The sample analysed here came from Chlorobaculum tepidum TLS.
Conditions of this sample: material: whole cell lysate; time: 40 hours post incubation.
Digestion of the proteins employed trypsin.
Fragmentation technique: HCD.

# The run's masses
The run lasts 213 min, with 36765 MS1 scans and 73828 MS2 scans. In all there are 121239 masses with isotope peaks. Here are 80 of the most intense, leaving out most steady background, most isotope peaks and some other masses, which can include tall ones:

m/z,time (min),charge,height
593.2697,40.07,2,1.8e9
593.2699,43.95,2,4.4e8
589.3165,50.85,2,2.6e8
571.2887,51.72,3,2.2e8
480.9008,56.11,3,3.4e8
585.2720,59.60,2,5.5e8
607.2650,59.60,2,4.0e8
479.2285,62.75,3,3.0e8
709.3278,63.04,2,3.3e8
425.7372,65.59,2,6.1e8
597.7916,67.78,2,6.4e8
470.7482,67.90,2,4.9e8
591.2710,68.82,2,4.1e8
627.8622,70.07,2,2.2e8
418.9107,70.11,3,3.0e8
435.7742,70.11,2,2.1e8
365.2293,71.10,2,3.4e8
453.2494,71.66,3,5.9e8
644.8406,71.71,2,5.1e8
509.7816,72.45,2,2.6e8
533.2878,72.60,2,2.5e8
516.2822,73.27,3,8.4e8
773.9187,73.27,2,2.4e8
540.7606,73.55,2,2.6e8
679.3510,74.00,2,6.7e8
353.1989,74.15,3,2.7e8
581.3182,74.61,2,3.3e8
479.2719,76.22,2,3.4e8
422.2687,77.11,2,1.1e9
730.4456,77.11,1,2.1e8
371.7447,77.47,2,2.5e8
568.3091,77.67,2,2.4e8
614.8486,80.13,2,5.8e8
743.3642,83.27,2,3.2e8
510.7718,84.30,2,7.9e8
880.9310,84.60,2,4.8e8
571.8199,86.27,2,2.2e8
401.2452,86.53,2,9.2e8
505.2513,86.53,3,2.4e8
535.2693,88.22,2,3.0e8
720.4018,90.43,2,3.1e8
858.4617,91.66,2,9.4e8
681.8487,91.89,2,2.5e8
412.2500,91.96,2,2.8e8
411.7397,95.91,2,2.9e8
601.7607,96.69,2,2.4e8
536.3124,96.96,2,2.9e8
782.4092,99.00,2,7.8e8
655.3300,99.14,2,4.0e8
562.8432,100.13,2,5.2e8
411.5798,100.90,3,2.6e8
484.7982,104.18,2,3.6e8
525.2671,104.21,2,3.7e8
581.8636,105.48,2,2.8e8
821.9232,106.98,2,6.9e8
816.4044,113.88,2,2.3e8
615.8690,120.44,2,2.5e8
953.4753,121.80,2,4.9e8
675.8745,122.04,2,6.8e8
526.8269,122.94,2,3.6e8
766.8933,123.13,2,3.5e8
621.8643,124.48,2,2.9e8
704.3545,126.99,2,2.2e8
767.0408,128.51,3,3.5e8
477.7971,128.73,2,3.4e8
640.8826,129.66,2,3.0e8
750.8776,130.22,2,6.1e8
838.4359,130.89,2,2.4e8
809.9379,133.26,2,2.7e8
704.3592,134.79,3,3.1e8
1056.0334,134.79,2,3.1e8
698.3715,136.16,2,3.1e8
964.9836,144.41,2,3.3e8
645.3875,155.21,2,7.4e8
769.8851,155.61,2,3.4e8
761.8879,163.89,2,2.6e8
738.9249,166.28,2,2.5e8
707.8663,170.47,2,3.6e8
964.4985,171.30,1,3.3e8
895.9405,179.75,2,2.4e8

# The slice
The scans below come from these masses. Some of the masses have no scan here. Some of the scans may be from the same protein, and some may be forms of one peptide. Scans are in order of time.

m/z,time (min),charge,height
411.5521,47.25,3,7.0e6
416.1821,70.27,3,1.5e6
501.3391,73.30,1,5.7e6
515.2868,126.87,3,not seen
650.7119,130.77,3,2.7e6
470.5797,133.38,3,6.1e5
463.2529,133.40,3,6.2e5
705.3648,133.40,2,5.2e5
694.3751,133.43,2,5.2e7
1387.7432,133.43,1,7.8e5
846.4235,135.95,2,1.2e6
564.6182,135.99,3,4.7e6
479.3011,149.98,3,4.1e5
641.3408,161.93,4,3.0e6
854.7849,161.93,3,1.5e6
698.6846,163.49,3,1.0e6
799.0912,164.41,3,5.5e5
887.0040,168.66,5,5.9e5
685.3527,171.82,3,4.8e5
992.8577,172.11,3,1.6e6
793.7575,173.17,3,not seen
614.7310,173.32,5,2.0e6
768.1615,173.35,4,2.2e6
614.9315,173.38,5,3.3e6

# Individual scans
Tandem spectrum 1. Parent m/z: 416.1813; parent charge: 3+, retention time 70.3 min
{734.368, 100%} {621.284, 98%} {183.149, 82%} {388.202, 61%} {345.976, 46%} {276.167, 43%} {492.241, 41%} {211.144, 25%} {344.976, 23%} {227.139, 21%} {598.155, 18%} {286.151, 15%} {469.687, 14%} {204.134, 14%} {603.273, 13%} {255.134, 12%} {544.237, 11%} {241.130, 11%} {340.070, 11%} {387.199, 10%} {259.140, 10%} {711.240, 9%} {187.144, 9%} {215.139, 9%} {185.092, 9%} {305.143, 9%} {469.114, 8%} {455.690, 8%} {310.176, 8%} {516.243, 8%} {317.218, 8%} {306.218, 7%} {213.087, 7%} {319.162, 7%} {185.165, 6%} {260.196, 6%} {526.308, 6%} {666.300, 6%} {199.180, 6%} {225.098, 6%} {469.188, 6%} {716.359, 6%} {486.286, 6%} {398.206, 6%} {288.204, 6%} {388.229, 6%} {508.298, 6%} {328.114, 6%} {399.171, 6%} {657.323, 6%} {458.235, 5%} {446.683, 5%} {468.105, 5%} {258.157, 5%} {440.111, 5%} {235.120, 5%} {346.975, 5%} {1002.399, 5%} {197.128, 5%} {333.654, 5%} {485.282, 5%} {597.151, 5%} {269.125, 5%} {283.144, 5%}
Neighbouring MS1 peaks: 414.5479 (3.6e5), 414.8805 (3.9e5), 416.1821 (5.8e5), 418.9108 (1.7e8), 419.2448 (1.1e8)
ID: unidentified

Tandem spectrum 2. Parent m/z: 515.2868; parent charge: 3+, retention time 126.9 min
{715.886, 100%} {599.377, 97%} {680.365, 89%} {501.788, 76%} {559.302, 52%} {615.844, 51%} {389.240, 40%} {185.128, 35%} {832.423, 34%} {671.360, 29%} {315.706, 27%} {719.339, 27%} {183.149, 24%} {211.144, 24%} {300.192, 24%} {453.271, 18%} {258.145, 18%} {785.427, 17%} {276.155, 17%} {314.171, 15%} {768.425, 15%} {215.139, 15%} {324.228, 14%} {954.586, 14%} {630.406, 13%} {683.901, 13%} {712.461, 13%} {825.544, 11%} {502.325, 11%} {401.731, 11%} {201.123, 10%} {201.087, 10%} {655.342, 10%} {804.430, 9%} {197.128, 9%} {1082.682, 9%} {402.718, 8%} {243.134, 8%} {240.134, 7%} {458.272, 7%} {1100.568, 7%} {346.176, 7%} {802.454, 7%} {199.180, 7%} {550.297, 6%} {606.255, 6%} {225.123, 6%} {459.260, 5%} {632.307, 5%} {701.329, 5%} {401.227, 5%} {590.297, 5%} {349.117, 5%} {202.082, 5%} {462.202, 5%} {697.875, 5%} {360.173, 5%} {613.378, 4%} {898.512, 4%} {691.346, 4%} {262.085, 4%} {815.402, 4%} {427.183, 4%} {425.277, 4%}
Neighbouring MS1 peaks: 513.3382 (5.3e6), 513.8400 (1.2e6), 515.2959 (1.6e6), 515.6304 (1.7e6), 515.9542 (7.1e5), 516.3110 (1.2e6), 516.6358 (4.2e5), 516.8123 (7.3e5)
ID: LAEIDSLGDLVSRR (99%)
Peak identities:
* 630.406 = y(5)
* 315.706 = y(5)^2
* 802.454 = y(7)
* 401.731 = y(7)^2
* 458.272 = y(8)^2
* 501.788 = y(9)^2
* 559.302 = y(10)^2
* 615.844 = y(11)^2
* 680.365 = y(12)^2
* 715.886 = y(13)^2
* 185.128 = b(2)
* 314.171 = b(3)
* 401.227 = y(3)-NH3
* 613.378 = y(5)-NH3
* 785.427 = y(7)-NH3
* 898.512 = y(8)-NH3
* 1100.568 = y(10)-NH3
* 550.297 = y(10)-H2O^2
* 671.360 = y(12)-H2O^2
* 201.087 = internal-AE
* 215.139 = internal-EI-CO
* 225.123 = internal-EI-H2O
* 240.134 = internal-SLG-H2O
* 243.134 = internal-EI
* 258.145 = internal-SLG
* 300.192 = internal-LVS
Looks chimeric with: ISNM[+15.9949]KELLPILEK, charge 3, m/z 515.30; its peaks: b(2) 201.123, y(2) 276.155, y(3) 389.240, b(4) 462.202, y(4) 502.325, b(5) 590.297, y(5) 599.377, y(6) 712.461, b(6) 719.339, y(7) 825.544, b(7) 832.423, y(8) 954.586, y(9) 1082.682

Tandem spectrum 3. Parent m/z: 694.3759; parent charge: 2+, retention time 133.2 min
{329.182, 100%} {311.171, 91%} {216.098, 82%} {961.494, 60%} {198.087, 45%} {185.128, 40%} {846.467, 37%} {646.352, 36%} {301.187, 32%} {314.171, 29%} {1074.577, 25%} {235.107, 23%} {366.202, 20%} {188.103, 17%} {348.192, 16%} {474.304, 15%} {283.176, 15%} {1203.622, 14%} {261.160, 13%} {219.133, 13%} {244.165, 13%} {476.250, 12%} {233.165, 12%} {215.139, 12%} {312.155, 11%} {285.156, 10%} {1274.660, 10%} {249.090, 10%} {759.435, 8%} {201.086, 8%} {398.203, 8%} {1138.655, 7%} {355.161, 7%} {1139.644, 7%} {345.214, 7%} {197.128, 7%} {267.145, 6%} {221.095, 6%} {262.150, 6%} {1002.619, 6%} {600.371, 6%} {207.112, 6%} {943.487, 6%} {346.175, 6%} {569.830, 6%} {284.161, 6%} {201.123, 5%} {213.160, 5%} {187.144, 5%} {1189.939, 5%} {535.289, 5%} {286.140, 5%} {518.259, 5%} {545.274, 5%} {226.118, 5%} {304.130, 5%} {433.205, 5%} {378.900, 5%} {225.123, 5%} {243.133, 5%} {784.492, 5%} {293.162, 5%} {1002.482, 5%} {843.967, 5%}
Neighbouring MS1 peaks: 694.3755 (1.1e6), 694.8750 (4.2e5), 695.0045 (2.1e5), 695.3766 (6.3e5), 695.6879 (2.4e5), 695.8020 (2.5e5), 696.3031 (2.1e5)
Compared with scan 2, this peptide measures about 156.10 Da lighter. The peaks in common include that scan's b(2) and b(3). Moved by the same mass: that scan's y(5) to 474.304 (y(4) here), y(7) to 646.352 (y(6) here).
ID: LAEIDSLGDLVSR (99%)
Peak identities:
* 262.150 = y(2)
* 474.304 = y(4)
* 646.352 = y(6)
* 759.435 = y(7)
* 846.467 = y(8)
* 961.494 = y(9)
* 1074.577 = y(10)
* 1203.622 = y(11)
* 1274.660 = y(12)
* 185.128 = b(2)
* 314.171 = b(3)
* 943.487 = y(9)-H2O
* 286.140 = internal-LGD

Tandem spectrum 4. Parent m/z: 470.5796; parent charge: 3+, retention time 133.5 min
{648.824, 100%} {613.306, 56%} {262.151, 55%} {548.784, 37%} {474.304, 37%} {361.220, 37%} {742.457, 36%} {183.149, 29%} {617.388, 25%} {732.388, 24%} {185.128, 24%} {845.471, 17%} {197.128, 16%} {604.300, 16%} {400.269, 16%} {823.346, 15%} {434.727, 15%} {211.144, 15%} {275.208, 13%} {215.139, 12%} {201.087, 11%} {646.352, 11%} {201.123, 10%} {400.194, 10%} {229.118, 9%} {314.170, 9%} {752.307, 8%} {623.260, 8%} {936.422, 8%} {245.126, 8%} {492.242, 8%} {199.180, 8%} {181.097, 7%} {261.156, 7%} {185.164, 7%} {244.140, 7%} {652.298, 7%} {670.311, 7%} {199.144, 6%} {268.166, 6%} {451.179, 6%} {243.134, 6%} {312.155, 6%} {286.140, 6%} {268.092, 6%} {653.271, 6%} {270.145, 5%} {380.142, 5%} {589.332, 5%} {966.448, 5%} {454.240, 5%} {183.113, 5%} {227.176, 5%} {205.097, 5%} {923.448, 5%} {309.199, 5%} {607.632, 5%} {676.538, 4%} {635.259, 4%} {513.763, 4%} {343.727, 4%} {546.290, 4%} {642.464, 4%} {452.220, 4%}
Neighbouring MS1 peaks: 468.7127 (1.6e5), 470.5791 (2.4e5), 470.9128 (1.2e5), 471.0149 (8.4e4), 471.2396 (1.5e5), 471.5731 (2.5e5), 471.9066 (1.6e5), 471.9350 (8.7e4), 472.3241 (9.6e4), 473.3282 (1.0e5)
Relative to scan 3, this peptide measures about 21.98 Da heavier. The peaks in common include scan 3's b(2), b(3), y(2), y(4) and y(6).
ID: LAEIDSLGDLVSR, carrying a sodium ion in place of a proton (+21.982 Da) at an undetermined site (90%)
Peak identities:
* 262.151 = y(2)
* 361.220 = y(3)
* 474.304 = y(4)
* 589.332 = y(5)
* 646.352 = y(6)
* 492.242 = y(9)^2
* 548.784 = y(10)^2
* 613.306 = y(11)^2
* 648.824 = y(12)^2
* 185.128 = b(2)
* 314.170 = b(3)
* 936.422 = b(9)
* 244.140 = y(2)-H2O
* 245.126 = y(2)-NH3
* 966.448 = y(9)-NH3
* 604.300 = y(11)-H2O^2
* 183.113 = internal-SL-H2O
* 201.087 = internal-AE
* 201.123 = internal-SL
* 215.139 = internal-EI-CO
* 229.118 = internal-DL
* 243.134 = internal-EI
* 286.140 = internal-LGD
* 380.142 = internal-EID[+21.9819]
* 451.179 = internal-AEID[+21.9819]

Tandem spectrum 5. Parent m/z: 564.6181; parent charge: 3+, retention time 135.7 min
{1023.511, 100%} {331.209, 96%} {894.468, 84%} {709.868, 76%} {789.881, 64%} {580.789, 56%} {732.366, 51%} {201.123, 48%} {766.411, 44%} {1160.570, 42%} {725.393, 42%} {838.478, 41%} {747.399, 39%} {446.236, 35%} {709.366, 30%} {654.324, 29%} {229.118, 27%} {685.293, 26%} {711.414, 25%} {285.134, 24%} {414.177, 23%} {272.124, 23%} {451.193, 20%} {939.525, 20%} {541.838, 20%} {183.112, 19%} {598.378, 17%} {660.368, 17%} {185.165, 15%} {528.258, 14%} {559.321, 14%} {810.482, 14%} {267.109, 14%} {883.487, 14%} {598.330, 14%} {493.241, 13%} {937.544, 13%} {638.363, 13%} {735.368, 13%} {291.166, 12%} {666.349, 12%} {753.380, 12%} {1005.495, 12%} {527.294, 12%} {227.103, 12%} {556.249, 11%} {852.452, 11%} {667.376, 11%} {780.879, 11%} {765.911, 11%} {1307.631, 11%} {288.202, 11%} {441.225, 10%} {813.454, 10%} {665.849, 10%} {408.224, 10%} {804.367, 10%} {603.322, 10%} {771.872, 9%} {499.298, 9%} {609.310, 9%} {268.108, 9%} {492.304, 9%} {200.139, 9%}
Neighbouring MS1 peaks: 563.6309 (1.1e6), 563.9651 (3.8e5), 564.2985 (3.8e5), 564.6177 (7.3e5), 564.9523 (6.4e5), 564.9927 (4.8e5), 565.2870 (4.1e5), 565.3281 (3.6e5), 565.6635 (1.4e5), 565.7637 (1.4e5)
ID: IDGVFHEFSTIDGVR (99%)
Peak identities:
* 331.209 = y(3)
* 446.236 = y(4)
* 559.321 = y(5)
* 660.368 = y(6)
* 747.399 = y(7)
* 894.468 = y(8)
* 1023.511 = y(9)
* 1160.570 = y(10)
* 580.789 = y(10)^2
* 1307.631 = y(11)
* 654.324 = y(11)^2
* 732.366 = y(13)^2
* 789.881 = y(14)^2
* 229.118 = b(2)
* 1005.495 = y(9)-H2O
* 780.879 = y(14)-H2O^2
* 201.123 = a(2)
* 267.109 = internal-HE
* 272.124 = internal-DGV
* 285.134 = internal-FH
* 414.177 = internal-FHE
* 441.225 = internal-GVFH
Looks chimeric with: VKLENGLEVLAHVSGK, charge 3, m/z 564.99; its peaks: y(3) 291.166, y(5) 527.294, y(6) 598.330, y(7) 711.414, y(8) 810.482, b(8) 883.487, y(9) 939.525

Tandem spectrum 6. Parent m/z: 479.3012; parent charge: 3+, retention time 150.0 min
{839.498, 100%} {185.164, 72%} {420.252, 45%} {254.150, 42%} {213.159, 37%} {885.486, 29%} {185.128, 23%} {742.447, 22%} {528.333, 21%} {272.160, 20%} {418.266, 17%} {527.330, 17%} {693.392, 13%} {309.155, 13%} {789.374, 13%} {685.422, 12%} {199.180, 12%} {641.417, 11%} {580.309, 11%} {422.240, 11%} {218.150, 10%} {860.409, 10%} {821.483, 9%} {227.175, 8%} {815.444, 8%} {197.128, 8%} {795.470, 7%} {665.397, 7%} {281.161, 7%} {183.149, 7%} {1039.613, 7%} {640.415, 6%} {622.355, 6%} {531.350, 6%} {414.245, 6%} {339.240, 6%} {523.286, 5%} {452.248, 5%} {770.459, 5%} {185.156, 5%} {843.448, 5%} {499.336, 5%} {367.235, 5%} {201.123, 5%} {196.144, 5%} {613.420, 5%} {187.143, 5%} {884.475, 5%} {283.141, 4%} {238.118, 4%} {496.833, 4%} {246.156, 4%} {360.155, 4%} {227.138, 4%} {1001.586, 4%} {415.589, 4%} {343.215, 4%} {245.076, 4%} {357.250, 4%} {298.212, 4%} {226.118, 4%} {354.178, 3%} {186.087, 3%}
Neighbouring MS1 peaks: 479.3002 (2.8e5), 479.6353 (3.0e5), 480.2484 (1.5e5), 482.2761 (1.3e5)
ID: VLLASLPGT[-18.0106]AITGIK (85%)
Peak identities:
* 418.266 = y(4)
* 531.350 = y(5)
* 685.422 = y(7)
* 343.215 = y(7)^2
* 742.447 = y(8)
* 839.498 = y(9)
* 420.252 = y(9)^2
* 1039.613 = y(11)
* 213.159 = b(2)
* 201.123 = y(4)-NH3^2
* 821.483 = y(9)-H2O
* 185.164 = a(2)
* 185.128 = internal-LA
* 199.180 = internal-LL-CO
* 227.175 = internal-LL
* 238.118 = internal-PGT[-18.0106]
* 254.150 = internal-LAS-H2O
* 272.160 = internal-LAS
* 298.212 = internal-LLA
* 309.155 = internal-PGT[-18.0106]A
* 422.240 = internal-PGT[-18.0106]AI
* 523.286 = internal-PGT[-18.0106]AIT

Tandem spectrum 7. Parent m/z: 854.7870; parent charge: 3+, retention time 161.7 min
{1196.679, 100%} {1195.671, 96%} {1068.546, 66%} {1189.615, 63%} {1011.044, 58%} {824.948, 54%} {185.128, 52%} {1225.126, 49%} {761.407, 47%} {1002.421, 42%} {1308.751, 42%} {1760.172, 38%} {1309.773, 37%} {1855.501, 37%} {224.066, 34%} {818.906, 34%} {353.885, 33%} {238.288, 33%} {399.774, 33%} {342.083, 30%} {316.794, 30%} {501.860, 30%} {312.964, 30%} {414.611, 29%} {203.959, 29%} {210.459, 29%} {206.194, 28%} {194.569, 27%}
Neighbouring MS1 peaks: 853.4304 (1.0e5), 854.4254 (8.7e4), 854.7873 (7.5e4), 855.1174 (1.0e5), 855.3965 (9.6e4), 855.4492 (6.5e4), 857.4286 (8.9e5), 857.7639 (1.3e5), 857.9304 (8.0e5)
Against scan 2, this peptide measures about 1018.50 Da heavier. The peaks in common include that scan's b(2). Moved by the same mass, divided by the ion's charge: that scan's y(5)^2 to 824.948 (y(13)^2 here), y(9)^2 to 1011.044 (y(17)^2 here), y(10)^2 to 1068.546 (y(18)^2 here), y(12)^2 to 1189.615 (y(20)^2 here), y(13)^2 to 1225.126 (y(21)^2 here).
ID: LAEIDSLGDLVSRREEELLNYK (60%)
Peak identities:
* 824.948 = y(13)^2
* 1011.044 = y(17)^2
* 1068.546 = y(18)^2
* 1189.615 = y(20)^2
* 1225.126 = y(21)^2
* 185.128 = b(2)
* 761.407 = y(6)-H2O

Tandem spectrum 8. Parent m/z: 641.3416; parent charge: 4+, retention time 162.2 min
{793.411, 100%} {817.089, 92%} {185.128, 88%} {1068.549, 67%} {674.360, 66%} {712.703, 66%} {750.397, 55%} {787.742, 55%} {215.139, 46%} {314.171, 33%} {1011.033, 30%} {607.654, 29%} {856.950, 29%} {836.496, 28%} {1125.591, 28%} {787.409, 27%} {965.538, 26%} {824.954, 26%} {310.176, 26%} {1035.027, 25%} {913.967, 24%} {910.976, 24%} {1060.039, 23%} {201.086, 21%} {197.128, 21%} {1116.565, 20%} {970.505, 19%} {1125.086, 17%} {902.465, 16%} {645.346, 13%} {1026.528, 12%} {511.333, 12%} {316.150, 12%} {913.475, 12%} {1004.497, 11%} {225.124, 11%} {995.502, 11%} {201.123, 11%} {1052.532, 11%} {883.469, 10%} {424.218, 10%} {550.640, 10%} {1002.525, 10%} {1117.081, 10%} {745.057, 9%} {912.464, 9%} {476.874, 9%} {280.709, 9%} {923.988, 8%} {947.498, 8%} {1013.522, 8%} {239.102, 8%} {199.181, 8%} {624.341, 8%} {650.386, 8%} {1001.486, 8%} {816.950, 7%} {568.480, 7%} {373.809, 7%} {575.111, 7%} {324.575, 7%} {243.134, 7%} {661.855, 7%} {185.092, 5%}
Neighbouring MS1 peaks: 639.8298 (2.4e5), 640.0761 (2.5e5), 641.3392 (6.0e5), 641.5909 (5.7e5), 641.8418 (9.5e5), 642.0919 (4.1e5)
Against scan 2, the neutral mass is about 1018.50 Da heavier. The peaks in common include scan 2's b(2) and b(3). Shifted by that mass, divided by the ion's charge: scan 2's y(5)^2 to 824.954 (y(13)^2 here), y(7)^2 to 910.976 (y(15)^2 here), y(9)^2 to 1011.033 (y(17)^2 here), y(10)^2 to 1068.549 (y(18)^2 here), y(11)^2 to 1125.086 (y(19)^2 here).
ID: LAEIDSLGDLVSRREEELLNYK (99%)
Peak identities:
* 310.176 = y(2)
* 424.218 = y(3)
* 650.386 = y(5)
* 824.954 = y(13)^2
* 910.976 = y(15)^2
* 607.654 = y(15)^3
* 645.346 = y(16)^3
* 1011.033 = y(17)^2
* 674.360 = y(17)^3
* 1068.549 = y(18)^2
* 712.703 = y(18)^3
* 1125.086 = y(19)^2
* 750.397 = y(19)^3
* 793.411 = y(20)^3
* 817.089 = y(21)^3
* 185.128 = b(2)
* 314.171 = b(3)
* 1013.522 = b(18)^2
* 902.465 = y(15)-NH3^2
* 1002.525 = y(17)-NH3^2
* 1060.039 = y(18)-NH3^2
* 201.086 = internal-AE
* 201.123 = internal-SL
* 215.139 = internal-EI-CO
* 225.124 = internal-EI-H2O
* 243.134 = internal-EI
* 316.150 = internal-IDS
* 1125.591 = y(19)^2 iso1

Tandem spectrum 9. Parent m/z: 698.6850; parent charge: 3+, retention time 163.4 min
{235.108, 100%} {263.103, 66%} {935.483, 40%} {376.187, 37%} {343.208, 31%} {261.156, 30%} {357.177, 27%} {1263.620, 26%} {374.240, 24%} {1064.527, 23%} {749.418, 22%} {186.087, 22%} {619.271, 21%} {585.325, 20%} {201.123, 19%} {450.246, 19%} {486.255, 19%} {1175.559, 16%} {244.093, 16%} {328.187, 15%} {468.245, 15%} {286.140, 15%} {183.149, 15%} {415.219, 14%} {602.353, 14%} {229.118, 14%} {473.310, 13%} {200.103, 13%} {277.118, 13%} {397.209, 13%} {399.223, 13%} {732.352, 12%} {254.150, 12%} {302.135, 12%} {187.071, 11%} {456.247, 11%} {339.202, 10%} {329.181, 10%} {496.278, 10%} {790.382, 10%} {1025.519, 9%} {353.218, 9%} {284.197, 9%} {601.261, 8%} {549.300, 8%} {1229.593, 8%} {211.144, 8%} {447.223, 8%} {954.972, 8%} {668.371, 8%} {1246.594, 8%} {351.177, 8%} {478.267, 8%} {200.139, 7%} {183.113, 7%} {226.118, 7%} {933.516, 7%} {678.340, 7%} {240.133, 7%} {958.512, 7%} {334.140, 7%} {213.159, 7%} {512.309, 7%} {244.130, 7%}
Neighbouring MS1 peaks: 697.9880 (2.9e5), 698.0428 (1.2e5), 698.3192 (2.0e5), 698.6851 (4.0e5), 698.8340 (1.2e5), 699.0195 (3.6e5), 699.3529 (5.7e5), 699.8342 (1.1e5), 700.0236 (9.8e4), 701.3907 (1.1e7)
ID: DFLAGDIVAQEGEFEVLNK (99%)
Peak identities:
* 261.156 = y(2)
* 374.240 = y(3)
* 473.310 = y(4)
* 602.353 = y(5)
* 749.418 = y(6)
* 935.483 = y(8)
* 468.245 = y(8)^2
* 1064.527 = y(9)
* 1263.620 = y(11)
* 263.103 = b(2)
* 376.187 = b(3)
* 447.223 = b(4)
* 619.271 = b(6)
* 732.352 = b(7)
* 244.130 = y(2)-NH3
* 585.325 = y(5)-NH3
* 1175.559 = y(10)-NH3
* 1246.594 = y(11)-NH3
* 601.261 = b(6)-H2O
* 235.108 = a(2)
* 187.071 = internal-EG
* 200.103 = internal-AQ
* 201.123 = internal-DI-CO
* 213.159 = internal-IV
* 229.118 = internal-DI
* 244.093 = internal-AGD
* 277.118 = internal-EF
* 284.197 = internal-IVA
* 286.140 = internal-GDI
* 328.187 = internal-DIV
* 334.140 = internal-GEF
* 357.177 = internal-LAGD
* 399.223 = internal-DIVA
* 456.247 = internal-EVLN

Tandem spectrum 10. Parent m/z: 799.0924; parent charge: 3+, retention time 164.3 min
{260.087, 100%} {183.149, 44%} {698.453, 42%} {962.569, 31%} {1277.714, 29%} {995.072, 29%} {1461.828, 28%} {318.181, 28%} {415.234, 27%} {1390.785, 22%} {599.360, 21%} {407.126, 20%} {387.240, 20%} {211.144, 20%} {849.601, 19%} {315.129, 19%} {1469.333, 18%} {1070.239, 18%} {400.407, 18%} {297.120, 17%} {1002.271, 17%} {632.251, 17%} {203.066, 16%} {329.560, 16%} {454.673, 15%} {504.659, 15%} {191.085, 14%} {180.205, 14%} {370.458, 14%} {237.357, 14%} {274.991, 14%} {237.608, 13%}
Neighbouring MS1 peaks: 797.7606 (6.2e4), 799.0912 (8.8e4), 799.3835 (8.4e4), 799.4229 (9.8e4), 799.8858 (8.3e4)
ID: SDGM[+15.9949]PIGFIAIDSIYTPIKNVK (90%)
Peak identities:
* 698.453 = y(6)
* 962.569 = y(8)
* 1277.714 = y(11)
* 1390.785 = y(12)
* 1461.828 = y(13)
* 995.072 = y(18)^2
* 203.066 = b(2)
* 260.087 = b(3)
* 407.126 = b(4)
* 183.149 = internal-PI-CO
* 211.144 = internal-PI
* 318.181 = internal-IGF
* 415.234 = internal-PIGF

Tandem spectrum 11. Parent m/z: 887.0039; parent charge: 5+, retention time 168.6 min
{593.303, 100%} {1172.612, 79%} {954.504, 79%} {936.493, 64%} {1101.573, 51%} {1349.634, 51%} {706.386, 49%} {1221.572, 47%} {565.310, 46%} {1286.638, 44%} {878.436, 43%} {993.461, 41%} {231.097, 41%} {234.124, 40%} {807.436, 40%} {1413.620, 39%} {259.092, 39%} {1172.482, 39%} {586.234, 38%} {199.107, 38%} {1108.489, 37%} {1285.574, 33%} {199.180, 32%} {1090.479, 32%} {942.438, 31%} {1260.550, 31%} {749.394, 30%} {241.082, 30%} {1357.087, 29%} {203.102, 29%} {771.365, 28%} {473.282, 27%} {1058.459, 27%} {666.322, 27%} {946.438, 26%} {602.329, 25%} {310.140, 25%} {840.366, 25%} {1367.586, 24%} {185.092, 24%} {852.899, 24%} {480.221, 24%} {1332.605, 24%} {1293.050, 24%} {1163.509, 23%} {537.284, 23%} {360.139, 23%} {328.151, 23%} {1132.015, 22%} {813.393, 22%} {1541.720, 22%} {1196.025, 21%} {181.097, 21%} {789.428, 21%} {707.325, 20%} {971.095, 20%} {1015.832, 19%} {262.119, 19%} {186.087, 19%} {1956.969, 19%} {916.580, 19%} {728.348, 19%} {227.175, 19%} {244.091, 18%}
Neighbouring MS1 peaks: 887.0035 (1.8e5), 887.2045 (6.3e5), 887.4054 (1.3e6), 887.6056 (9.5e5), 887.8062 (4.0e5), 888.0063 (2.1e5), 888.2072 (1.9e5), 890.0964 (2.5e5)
ID: IINDHITFFANFSPTEEEFSEEEYKQLDDEFESM[+15.9949]RK (99%)
Peak identities:
* 537.284 = y(4)
* 666.322 = y(5)
* 813.393 = y(6)
* 942.438 = y(7)
* 1172.482 = y(9)
* 1285.574 = y(10)
* 1413.620 = y(11)
* 707.325 = y(11)^2
* 1541.720 = y(12)
* 771.365 = y(12)^2
* 852.899 = y(13)^2
* 1163.509 = y(18)^2
* 1357.087 = y(21)^2
* 971.095 = y(23)^3
* 227.175 = b(2)
* 593.303 = b(5)
* 706.386 = b(6)
* 807.436 = b(7)
* 954.504 = b(8)
* 1101.573 = b(9)
* 1172.612 = b(10)
* 1286.638 = b(11)
* 473.282 = y(4)-CH4SO
* 602.329 = y(5)-CH4SO
* 749.394 = y(6)-CH4SO
* 878.436 = y(7)-CH4SO
* 993.461 = y(8)-CH4SO
* 1108.489 = y(9)-CH4SO
* 1221.572 = y(10)-CH4SO
* 1349.634 = y(11)-CH4SO
* 789.428 = b(7)-H2O
* 936.493 = b(8)-H2O
* 199.180 = a(2)
* 565.310 = a(5)
* 181.097 = internal-PT-H2O
* 185.092 = internal-SP
* 186.087 = internal-AN
* 199.107 = internal-PT
* 203.102 = internal-TE-CO
* 231.097 = internal-TE
* 234.124 = internal-NF-CO
* 241.082 = internal-EE-H2O
* 259.092 = internal-EE
* 262.119 = internal-NF
* 310.140 = internal-PTE-H2O
* 328.151 = internal-PTE
* 360.139 = internal-TEE
* 480.221 = internal-INDH
* 586.234 = internal-PTEEE

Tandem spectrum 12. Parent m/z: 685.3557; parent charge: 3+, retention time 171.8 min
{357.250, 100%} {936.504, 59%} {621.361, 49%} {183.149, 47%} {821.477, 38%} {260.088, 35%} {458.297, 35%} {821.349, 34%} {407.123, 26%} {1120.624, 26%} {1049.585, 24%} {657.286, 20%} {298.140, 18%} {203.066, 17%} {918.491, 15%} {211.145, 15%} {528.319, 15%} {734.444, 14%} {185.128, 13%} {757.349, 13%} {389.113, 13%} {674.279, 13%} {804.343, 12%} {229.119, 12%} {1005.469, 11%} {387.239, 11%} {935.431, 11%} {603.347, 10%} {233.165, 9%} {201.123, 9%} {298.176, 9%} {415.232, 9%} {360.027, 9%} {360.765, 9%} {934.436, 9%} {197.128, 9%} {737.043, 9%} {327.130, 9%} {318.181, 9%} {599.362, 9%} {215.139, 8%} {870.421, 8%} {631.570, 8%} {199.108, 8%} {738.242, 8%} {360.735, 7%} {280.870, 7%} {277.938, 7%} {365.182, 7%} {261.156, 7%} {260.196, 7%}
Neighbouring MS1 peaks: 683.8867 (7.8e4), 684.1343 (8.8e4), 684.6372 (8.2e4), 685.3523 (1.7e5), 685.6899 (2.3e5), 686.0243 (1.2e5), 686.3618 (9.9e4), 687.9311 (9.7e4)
Against scan 10, the neutral mass is about 341.21 Da lighter. The peaks in common include scan 10's b(2), b(3) and b(4). Moved by the same mass: scan 10's y(6) to 357.250 (y(3) here), y(8) to 621.361 (y(5) here), y(11) to 936.504 (y(8) here), y(12) to 1049.585 (y(9) here), y(13) to 1120.624 (y(10) here).
ID: SDGM[+15.9949]PIGFIAIDSIYTPIK (99%)
Peak identities:
* 260.196 = y(2)
* 357.250 = y(3)
* 458.297 = y(4)
* 621.361 = y(5)
* 734.444 = y(6)
* 821.477 = y(7)
* 936.504 = y(8)
* 1049.585 = y(9)
* 1120.624 = y(10)
* 203.066 = b(2)
* 260.088 = b(3)
* 407.123 = b(4)
* 674.279 = b(7)
* 821.349 = b(8)
* 934.436 = b(9)
* 1005.469 = b(10)
* 603.347 = y(5)-H2O
* 918.491 = y(8)-H2O
* 389.113 = b(4)-H2O
* 757.349 = b(8)-CH4SO
* 183.149 = internal-PI-CO
* 185.128 = internal-IA
* 199.108 = internal-TP
* 201.123 = internal-SI
* 211.145 = internal-PI
* 229.119 = internal-ID
* 318.181 = internal-IGF
* 415.232 = internal-PIGF
* 528.319 = internal-PIGFI
* 935.431 = b(9) iso1

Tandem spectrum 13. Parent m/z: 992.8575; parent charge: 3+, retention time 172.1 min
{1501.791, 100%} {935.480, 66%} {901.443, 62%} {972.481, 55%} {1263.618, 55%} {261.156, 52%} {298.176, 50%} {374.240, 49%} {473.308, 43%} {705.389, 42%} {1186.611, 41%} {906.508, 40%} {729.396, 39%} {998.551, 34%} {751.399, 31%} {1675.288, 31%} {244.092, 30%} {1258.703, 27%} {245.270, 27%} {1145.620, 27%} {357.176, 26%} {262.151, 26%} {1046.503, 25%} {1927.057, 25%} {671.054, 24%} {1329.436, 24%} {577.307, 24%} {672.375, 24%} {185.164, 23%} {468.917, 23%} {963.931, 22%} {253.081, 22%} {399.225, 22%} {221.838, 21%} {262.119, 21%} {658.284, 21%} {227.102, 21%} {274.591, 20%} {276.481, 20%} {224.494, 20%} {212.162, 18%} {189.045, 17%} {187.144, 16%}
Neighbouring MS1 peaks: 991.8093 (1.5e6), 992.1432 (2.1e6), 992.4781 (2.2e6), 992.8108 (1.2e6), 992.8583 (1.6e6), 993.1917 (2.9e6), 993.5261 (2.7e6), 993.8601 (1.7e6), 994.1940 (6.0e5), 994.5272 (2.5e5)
Relative to scan 9, this peptide measures about 882.52 Da heavier. Shared peaks include that scan's y(2), y(3), y(4), y(8) and y(11). Shifted by that mass: that scan's b(2) to 1145.620 (b(11) here), b(3) to 1258.703 (b(12) here), b(6) to 1501.791 (b(15) here).
ID: TTLTLAGPKDFLAGDIVAQEGEFEVLNK (90%)
Peak identities:
* 261.156 = y(2)
* 374.240 = y(3)
* 473.308 = y(4)
* 935.480 = y(8)
* 1263.618 = y(11)
* 998.551 = b(10)
* 1145.620 = b(11)
* 1258.703 = b(12)
* 1501.791 = b(15)
* 751.399 = b(15)^2
* 298.176 = b(3)-H2O
* 399.225 = b(4)-H2O
* 244.092 = internal-AGD
* 357.176 = internal-LAGD
* 672.375 = internal-PKDFLA

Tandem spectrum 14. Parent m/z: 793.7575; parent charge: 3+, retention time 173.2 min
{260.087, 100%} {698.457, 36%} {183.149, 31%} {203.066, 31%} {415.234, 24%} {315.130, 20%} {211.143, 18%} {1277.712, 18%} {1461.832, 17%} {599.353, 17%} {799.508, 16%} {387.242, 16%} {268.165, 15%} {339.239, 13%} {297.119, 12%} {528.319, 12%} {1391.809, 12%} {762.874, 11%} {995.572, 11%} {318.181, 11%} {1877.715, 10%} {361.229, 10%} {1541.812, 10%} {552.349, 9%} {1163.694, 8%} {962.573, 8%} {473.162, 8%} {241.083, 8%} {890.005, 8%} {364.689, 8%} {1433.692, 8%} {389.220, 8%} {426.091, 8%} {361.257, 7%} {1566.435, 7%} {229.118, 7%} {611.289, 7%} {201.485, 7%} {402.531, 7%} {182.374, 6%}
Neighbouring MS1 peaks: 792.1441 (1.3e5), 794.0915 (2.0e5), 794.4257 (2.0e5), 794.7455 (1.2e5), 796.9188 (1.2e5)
Against scan 10, this peptide measures about 16.00 Da lighter. The peaks in common include scan 10's b(2), b(3), y(6), y(8), y(11) and y(13).
ID: SDGMPIGFIAIDSIYTPIKNVK (90%)
Peak identities:
* 698.457 = y(6)
* 799.508 = y(7)
* 962.573 = y(8)
* 1277.712 = y(11)
* 1461.832 = y(13)
* 890.005 = y(16)^2
* 203.066 = b(2)
* 260.087 = b(3)
* 268.165 = internal-PIG
* 318.181 = internal-IGF
* 339.239 = internal-PIK
* 389.220 = internal-GFIA
* 415.234 = internal-PIGF
* 528.319 = internal-PIGFI
* 552.349 = internal-PIKNV
* 599.353 = internal-PIGFIA

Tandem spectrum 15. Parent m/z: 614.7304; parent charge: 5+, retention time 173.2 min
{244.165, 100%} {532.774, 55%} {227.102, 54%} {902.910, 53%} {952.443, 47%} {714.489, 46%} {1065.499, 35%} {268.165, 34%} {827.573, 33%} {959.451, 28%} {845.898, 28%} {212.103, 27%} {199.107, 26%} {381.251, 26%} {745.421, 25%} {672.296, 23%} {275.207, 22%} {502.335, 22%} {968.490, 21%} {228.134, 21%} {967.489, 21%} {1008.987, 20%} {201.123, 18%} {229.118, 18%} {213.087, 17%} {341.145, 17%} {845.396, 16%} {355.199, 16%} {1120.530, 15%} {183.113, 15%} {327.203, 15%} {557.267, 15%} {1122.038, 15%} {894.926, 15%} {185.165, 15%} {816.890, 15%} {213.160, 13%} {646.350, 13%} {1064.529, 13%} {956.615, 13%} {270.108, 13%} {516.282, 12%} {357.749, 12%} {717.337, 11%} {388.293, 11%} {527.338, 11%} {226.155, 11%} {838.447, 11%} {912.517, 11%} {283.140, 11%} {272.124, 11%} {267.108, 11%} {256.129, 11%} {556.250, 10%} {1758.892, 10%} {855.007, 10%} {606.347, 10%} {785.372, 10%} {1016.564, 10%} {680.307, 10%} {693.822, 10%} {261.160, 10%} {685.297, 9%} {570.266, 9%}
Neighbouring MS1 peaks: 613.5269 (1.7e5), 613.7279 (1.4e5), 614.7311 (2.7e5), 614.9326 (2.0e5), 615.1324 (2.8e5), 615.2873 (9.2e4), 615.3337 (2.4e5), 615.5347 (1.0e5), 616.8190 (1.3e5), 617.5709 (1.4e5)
ID: IDGVFHEFSTIDGVREDVPEIVLNLKK (90%)
Peak identities:
* 275.207 = y(2)
* 388.293 = y(3)
* 502.335 = y(4)
* 714.489 = y(6)
* 357.749 = y(6)^2
* 827.573 = y(7)
* 956.615 = y(8)
* 527.338 = y(9)^2
* 855.007 = y(15)^2
* 912.517 = y(16)^2
* 229.118 = b(2)
* 959.451 = b(17)^2
* 1008.987 = b(18)^2
* 1122.038 = b(20)^2
* 201.123 = a(2)
* 272.124 = internal-DGV
* 327.203 = internal-VLN

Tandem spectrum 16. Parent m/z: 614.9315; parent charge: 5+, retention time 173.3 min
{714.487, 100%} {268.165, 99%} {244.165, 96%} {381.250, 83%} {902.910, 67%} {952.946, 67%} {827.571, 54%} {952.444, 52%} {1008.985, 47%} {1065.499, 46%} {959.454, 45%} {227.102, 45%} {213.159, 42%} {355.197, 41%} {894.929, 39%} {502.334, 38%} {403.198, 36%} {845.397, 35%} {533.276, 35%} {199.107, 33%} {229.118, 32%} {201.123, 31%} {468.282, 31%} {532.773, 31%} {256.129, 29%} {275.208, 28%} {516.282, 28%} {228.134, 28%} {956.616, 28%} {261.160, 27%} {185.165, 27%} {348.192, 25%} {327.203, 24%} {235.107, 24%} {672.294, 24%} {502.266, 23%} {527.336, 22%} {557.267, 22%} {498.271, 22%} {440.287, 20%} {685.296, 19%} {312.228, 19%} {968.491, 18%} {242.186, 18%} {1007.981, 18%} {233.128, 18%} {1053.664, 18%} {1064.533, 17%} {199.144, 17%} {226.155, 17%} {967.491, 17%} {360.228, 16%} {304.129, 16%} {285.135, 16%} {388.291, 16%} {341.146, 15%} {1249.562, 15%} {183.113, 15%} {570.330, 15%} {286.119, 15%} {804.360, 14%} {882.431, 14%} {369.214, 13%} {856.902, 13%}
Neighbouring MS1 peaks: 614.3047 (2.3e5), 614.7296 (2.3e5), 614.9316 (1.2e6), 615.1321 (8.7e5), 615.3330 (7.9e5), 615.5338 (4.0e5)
ID: IDGVFHEFSTIDGVREDVPEIVLNLKK via the M+1 peak (90%)
Peak identities:
* 275.208 = y(2)
* 388.291 = y(3)
* 502.334 = y(4)
* 714.487 = y(6)
* 827.571 = y(7)
* 956.616 = y(8)
* 1053.664 = y(9)
* 527.336 = y(9)^2
* 229.118 = b(2)
* 959.454 = b(17)^2
* 1008.985 = b(18)^2
* 201.123 = a(2)
* 327.203 = internal-VLN
* 440.287 = internal-IVLN

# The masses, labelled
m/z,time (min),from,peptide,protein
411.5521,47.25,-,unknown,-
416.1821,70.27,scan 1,unknown,-
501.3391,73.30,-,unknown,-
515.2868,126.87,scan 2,LAEIDSLGDLVSRR,rpoA
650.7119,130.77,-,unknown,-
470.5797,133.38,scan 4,LAEIDSLGDLVSR + a sodium ion in place of a proton (+21.982 Da) (site open),rpoA
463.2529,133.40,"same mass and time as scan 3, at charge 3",LAEIDSLGDLVSR,rpoA
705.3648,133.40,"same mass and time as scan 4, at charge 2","LAEIDSLGDLVSR plus a sodium ion in place of a proton (+21.982 Da), site not determined",rpoA
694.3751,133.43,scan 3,LAEIDSLGDLVSR,rpoA
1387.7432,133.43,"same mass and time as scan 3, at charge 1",LAEIDSLGDLVSR,rpoA
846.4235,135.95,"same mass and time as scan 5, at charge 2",IDGVFHEFSTIDGVR,rpoA
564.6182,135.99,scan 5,IDGVFHEFSTIDGVR,rpoA
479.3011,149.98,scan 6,VLLASLPGT[-18.0106]AITGIK,rpoA
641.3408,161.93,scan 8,LAEIDSLGDLVSRREEELLNYK,rpoA
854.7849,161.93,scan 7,LAEIDSLGDLVSRREEELLNYK (uncertain),"rpoA, if the peptide is right"
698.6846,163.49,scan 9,DFLAGDIVAQEGEFEVLNK,rpoA
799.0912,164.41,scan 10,SDGM[+15.9949]PIGFIAIDSIYTPIKNVK,rpoA
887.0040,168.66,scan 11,IINDHITFFANFSPTEEEFSEEEYKQLDDEFESM[+15.9949]RK,rpoA
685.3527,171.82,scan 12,SDGM[+15.9949]PIGFIAIDSIYTPIK,rpoA
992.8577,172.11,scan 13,TTLTLAGPKDFLAGDIVAQEGEFEVLNK,rpoA
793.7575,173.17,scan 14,SDGMPIGFIAIDSIYTPIKNVK,rpoA
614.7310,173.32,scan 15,IDGVFHEFSTIDGVREDVPEIVLNLKK,rpoA
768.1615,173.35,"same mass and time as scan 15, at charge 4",IDGVFHEFSTIDGVREDVPEIVLNLKK,rpoA
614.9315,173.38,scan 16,IDGVFHEFSTIDGVREDVPEIVLNLKK via the M+1 peak,rpoA

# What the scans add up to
- Scans 2, 3, 4, 5, 6, 8, 9, 10, 11, 12, 13, 14, 15 and 16: 11 peptides of DNA-directed RNA polymerase subunit alpha (rpoA, Q8KAJ8). These scans cover residues 45-86, 99-126, 159-180, 219-254 and 275-296 of its 328 residues. Scan 7 may belong here too.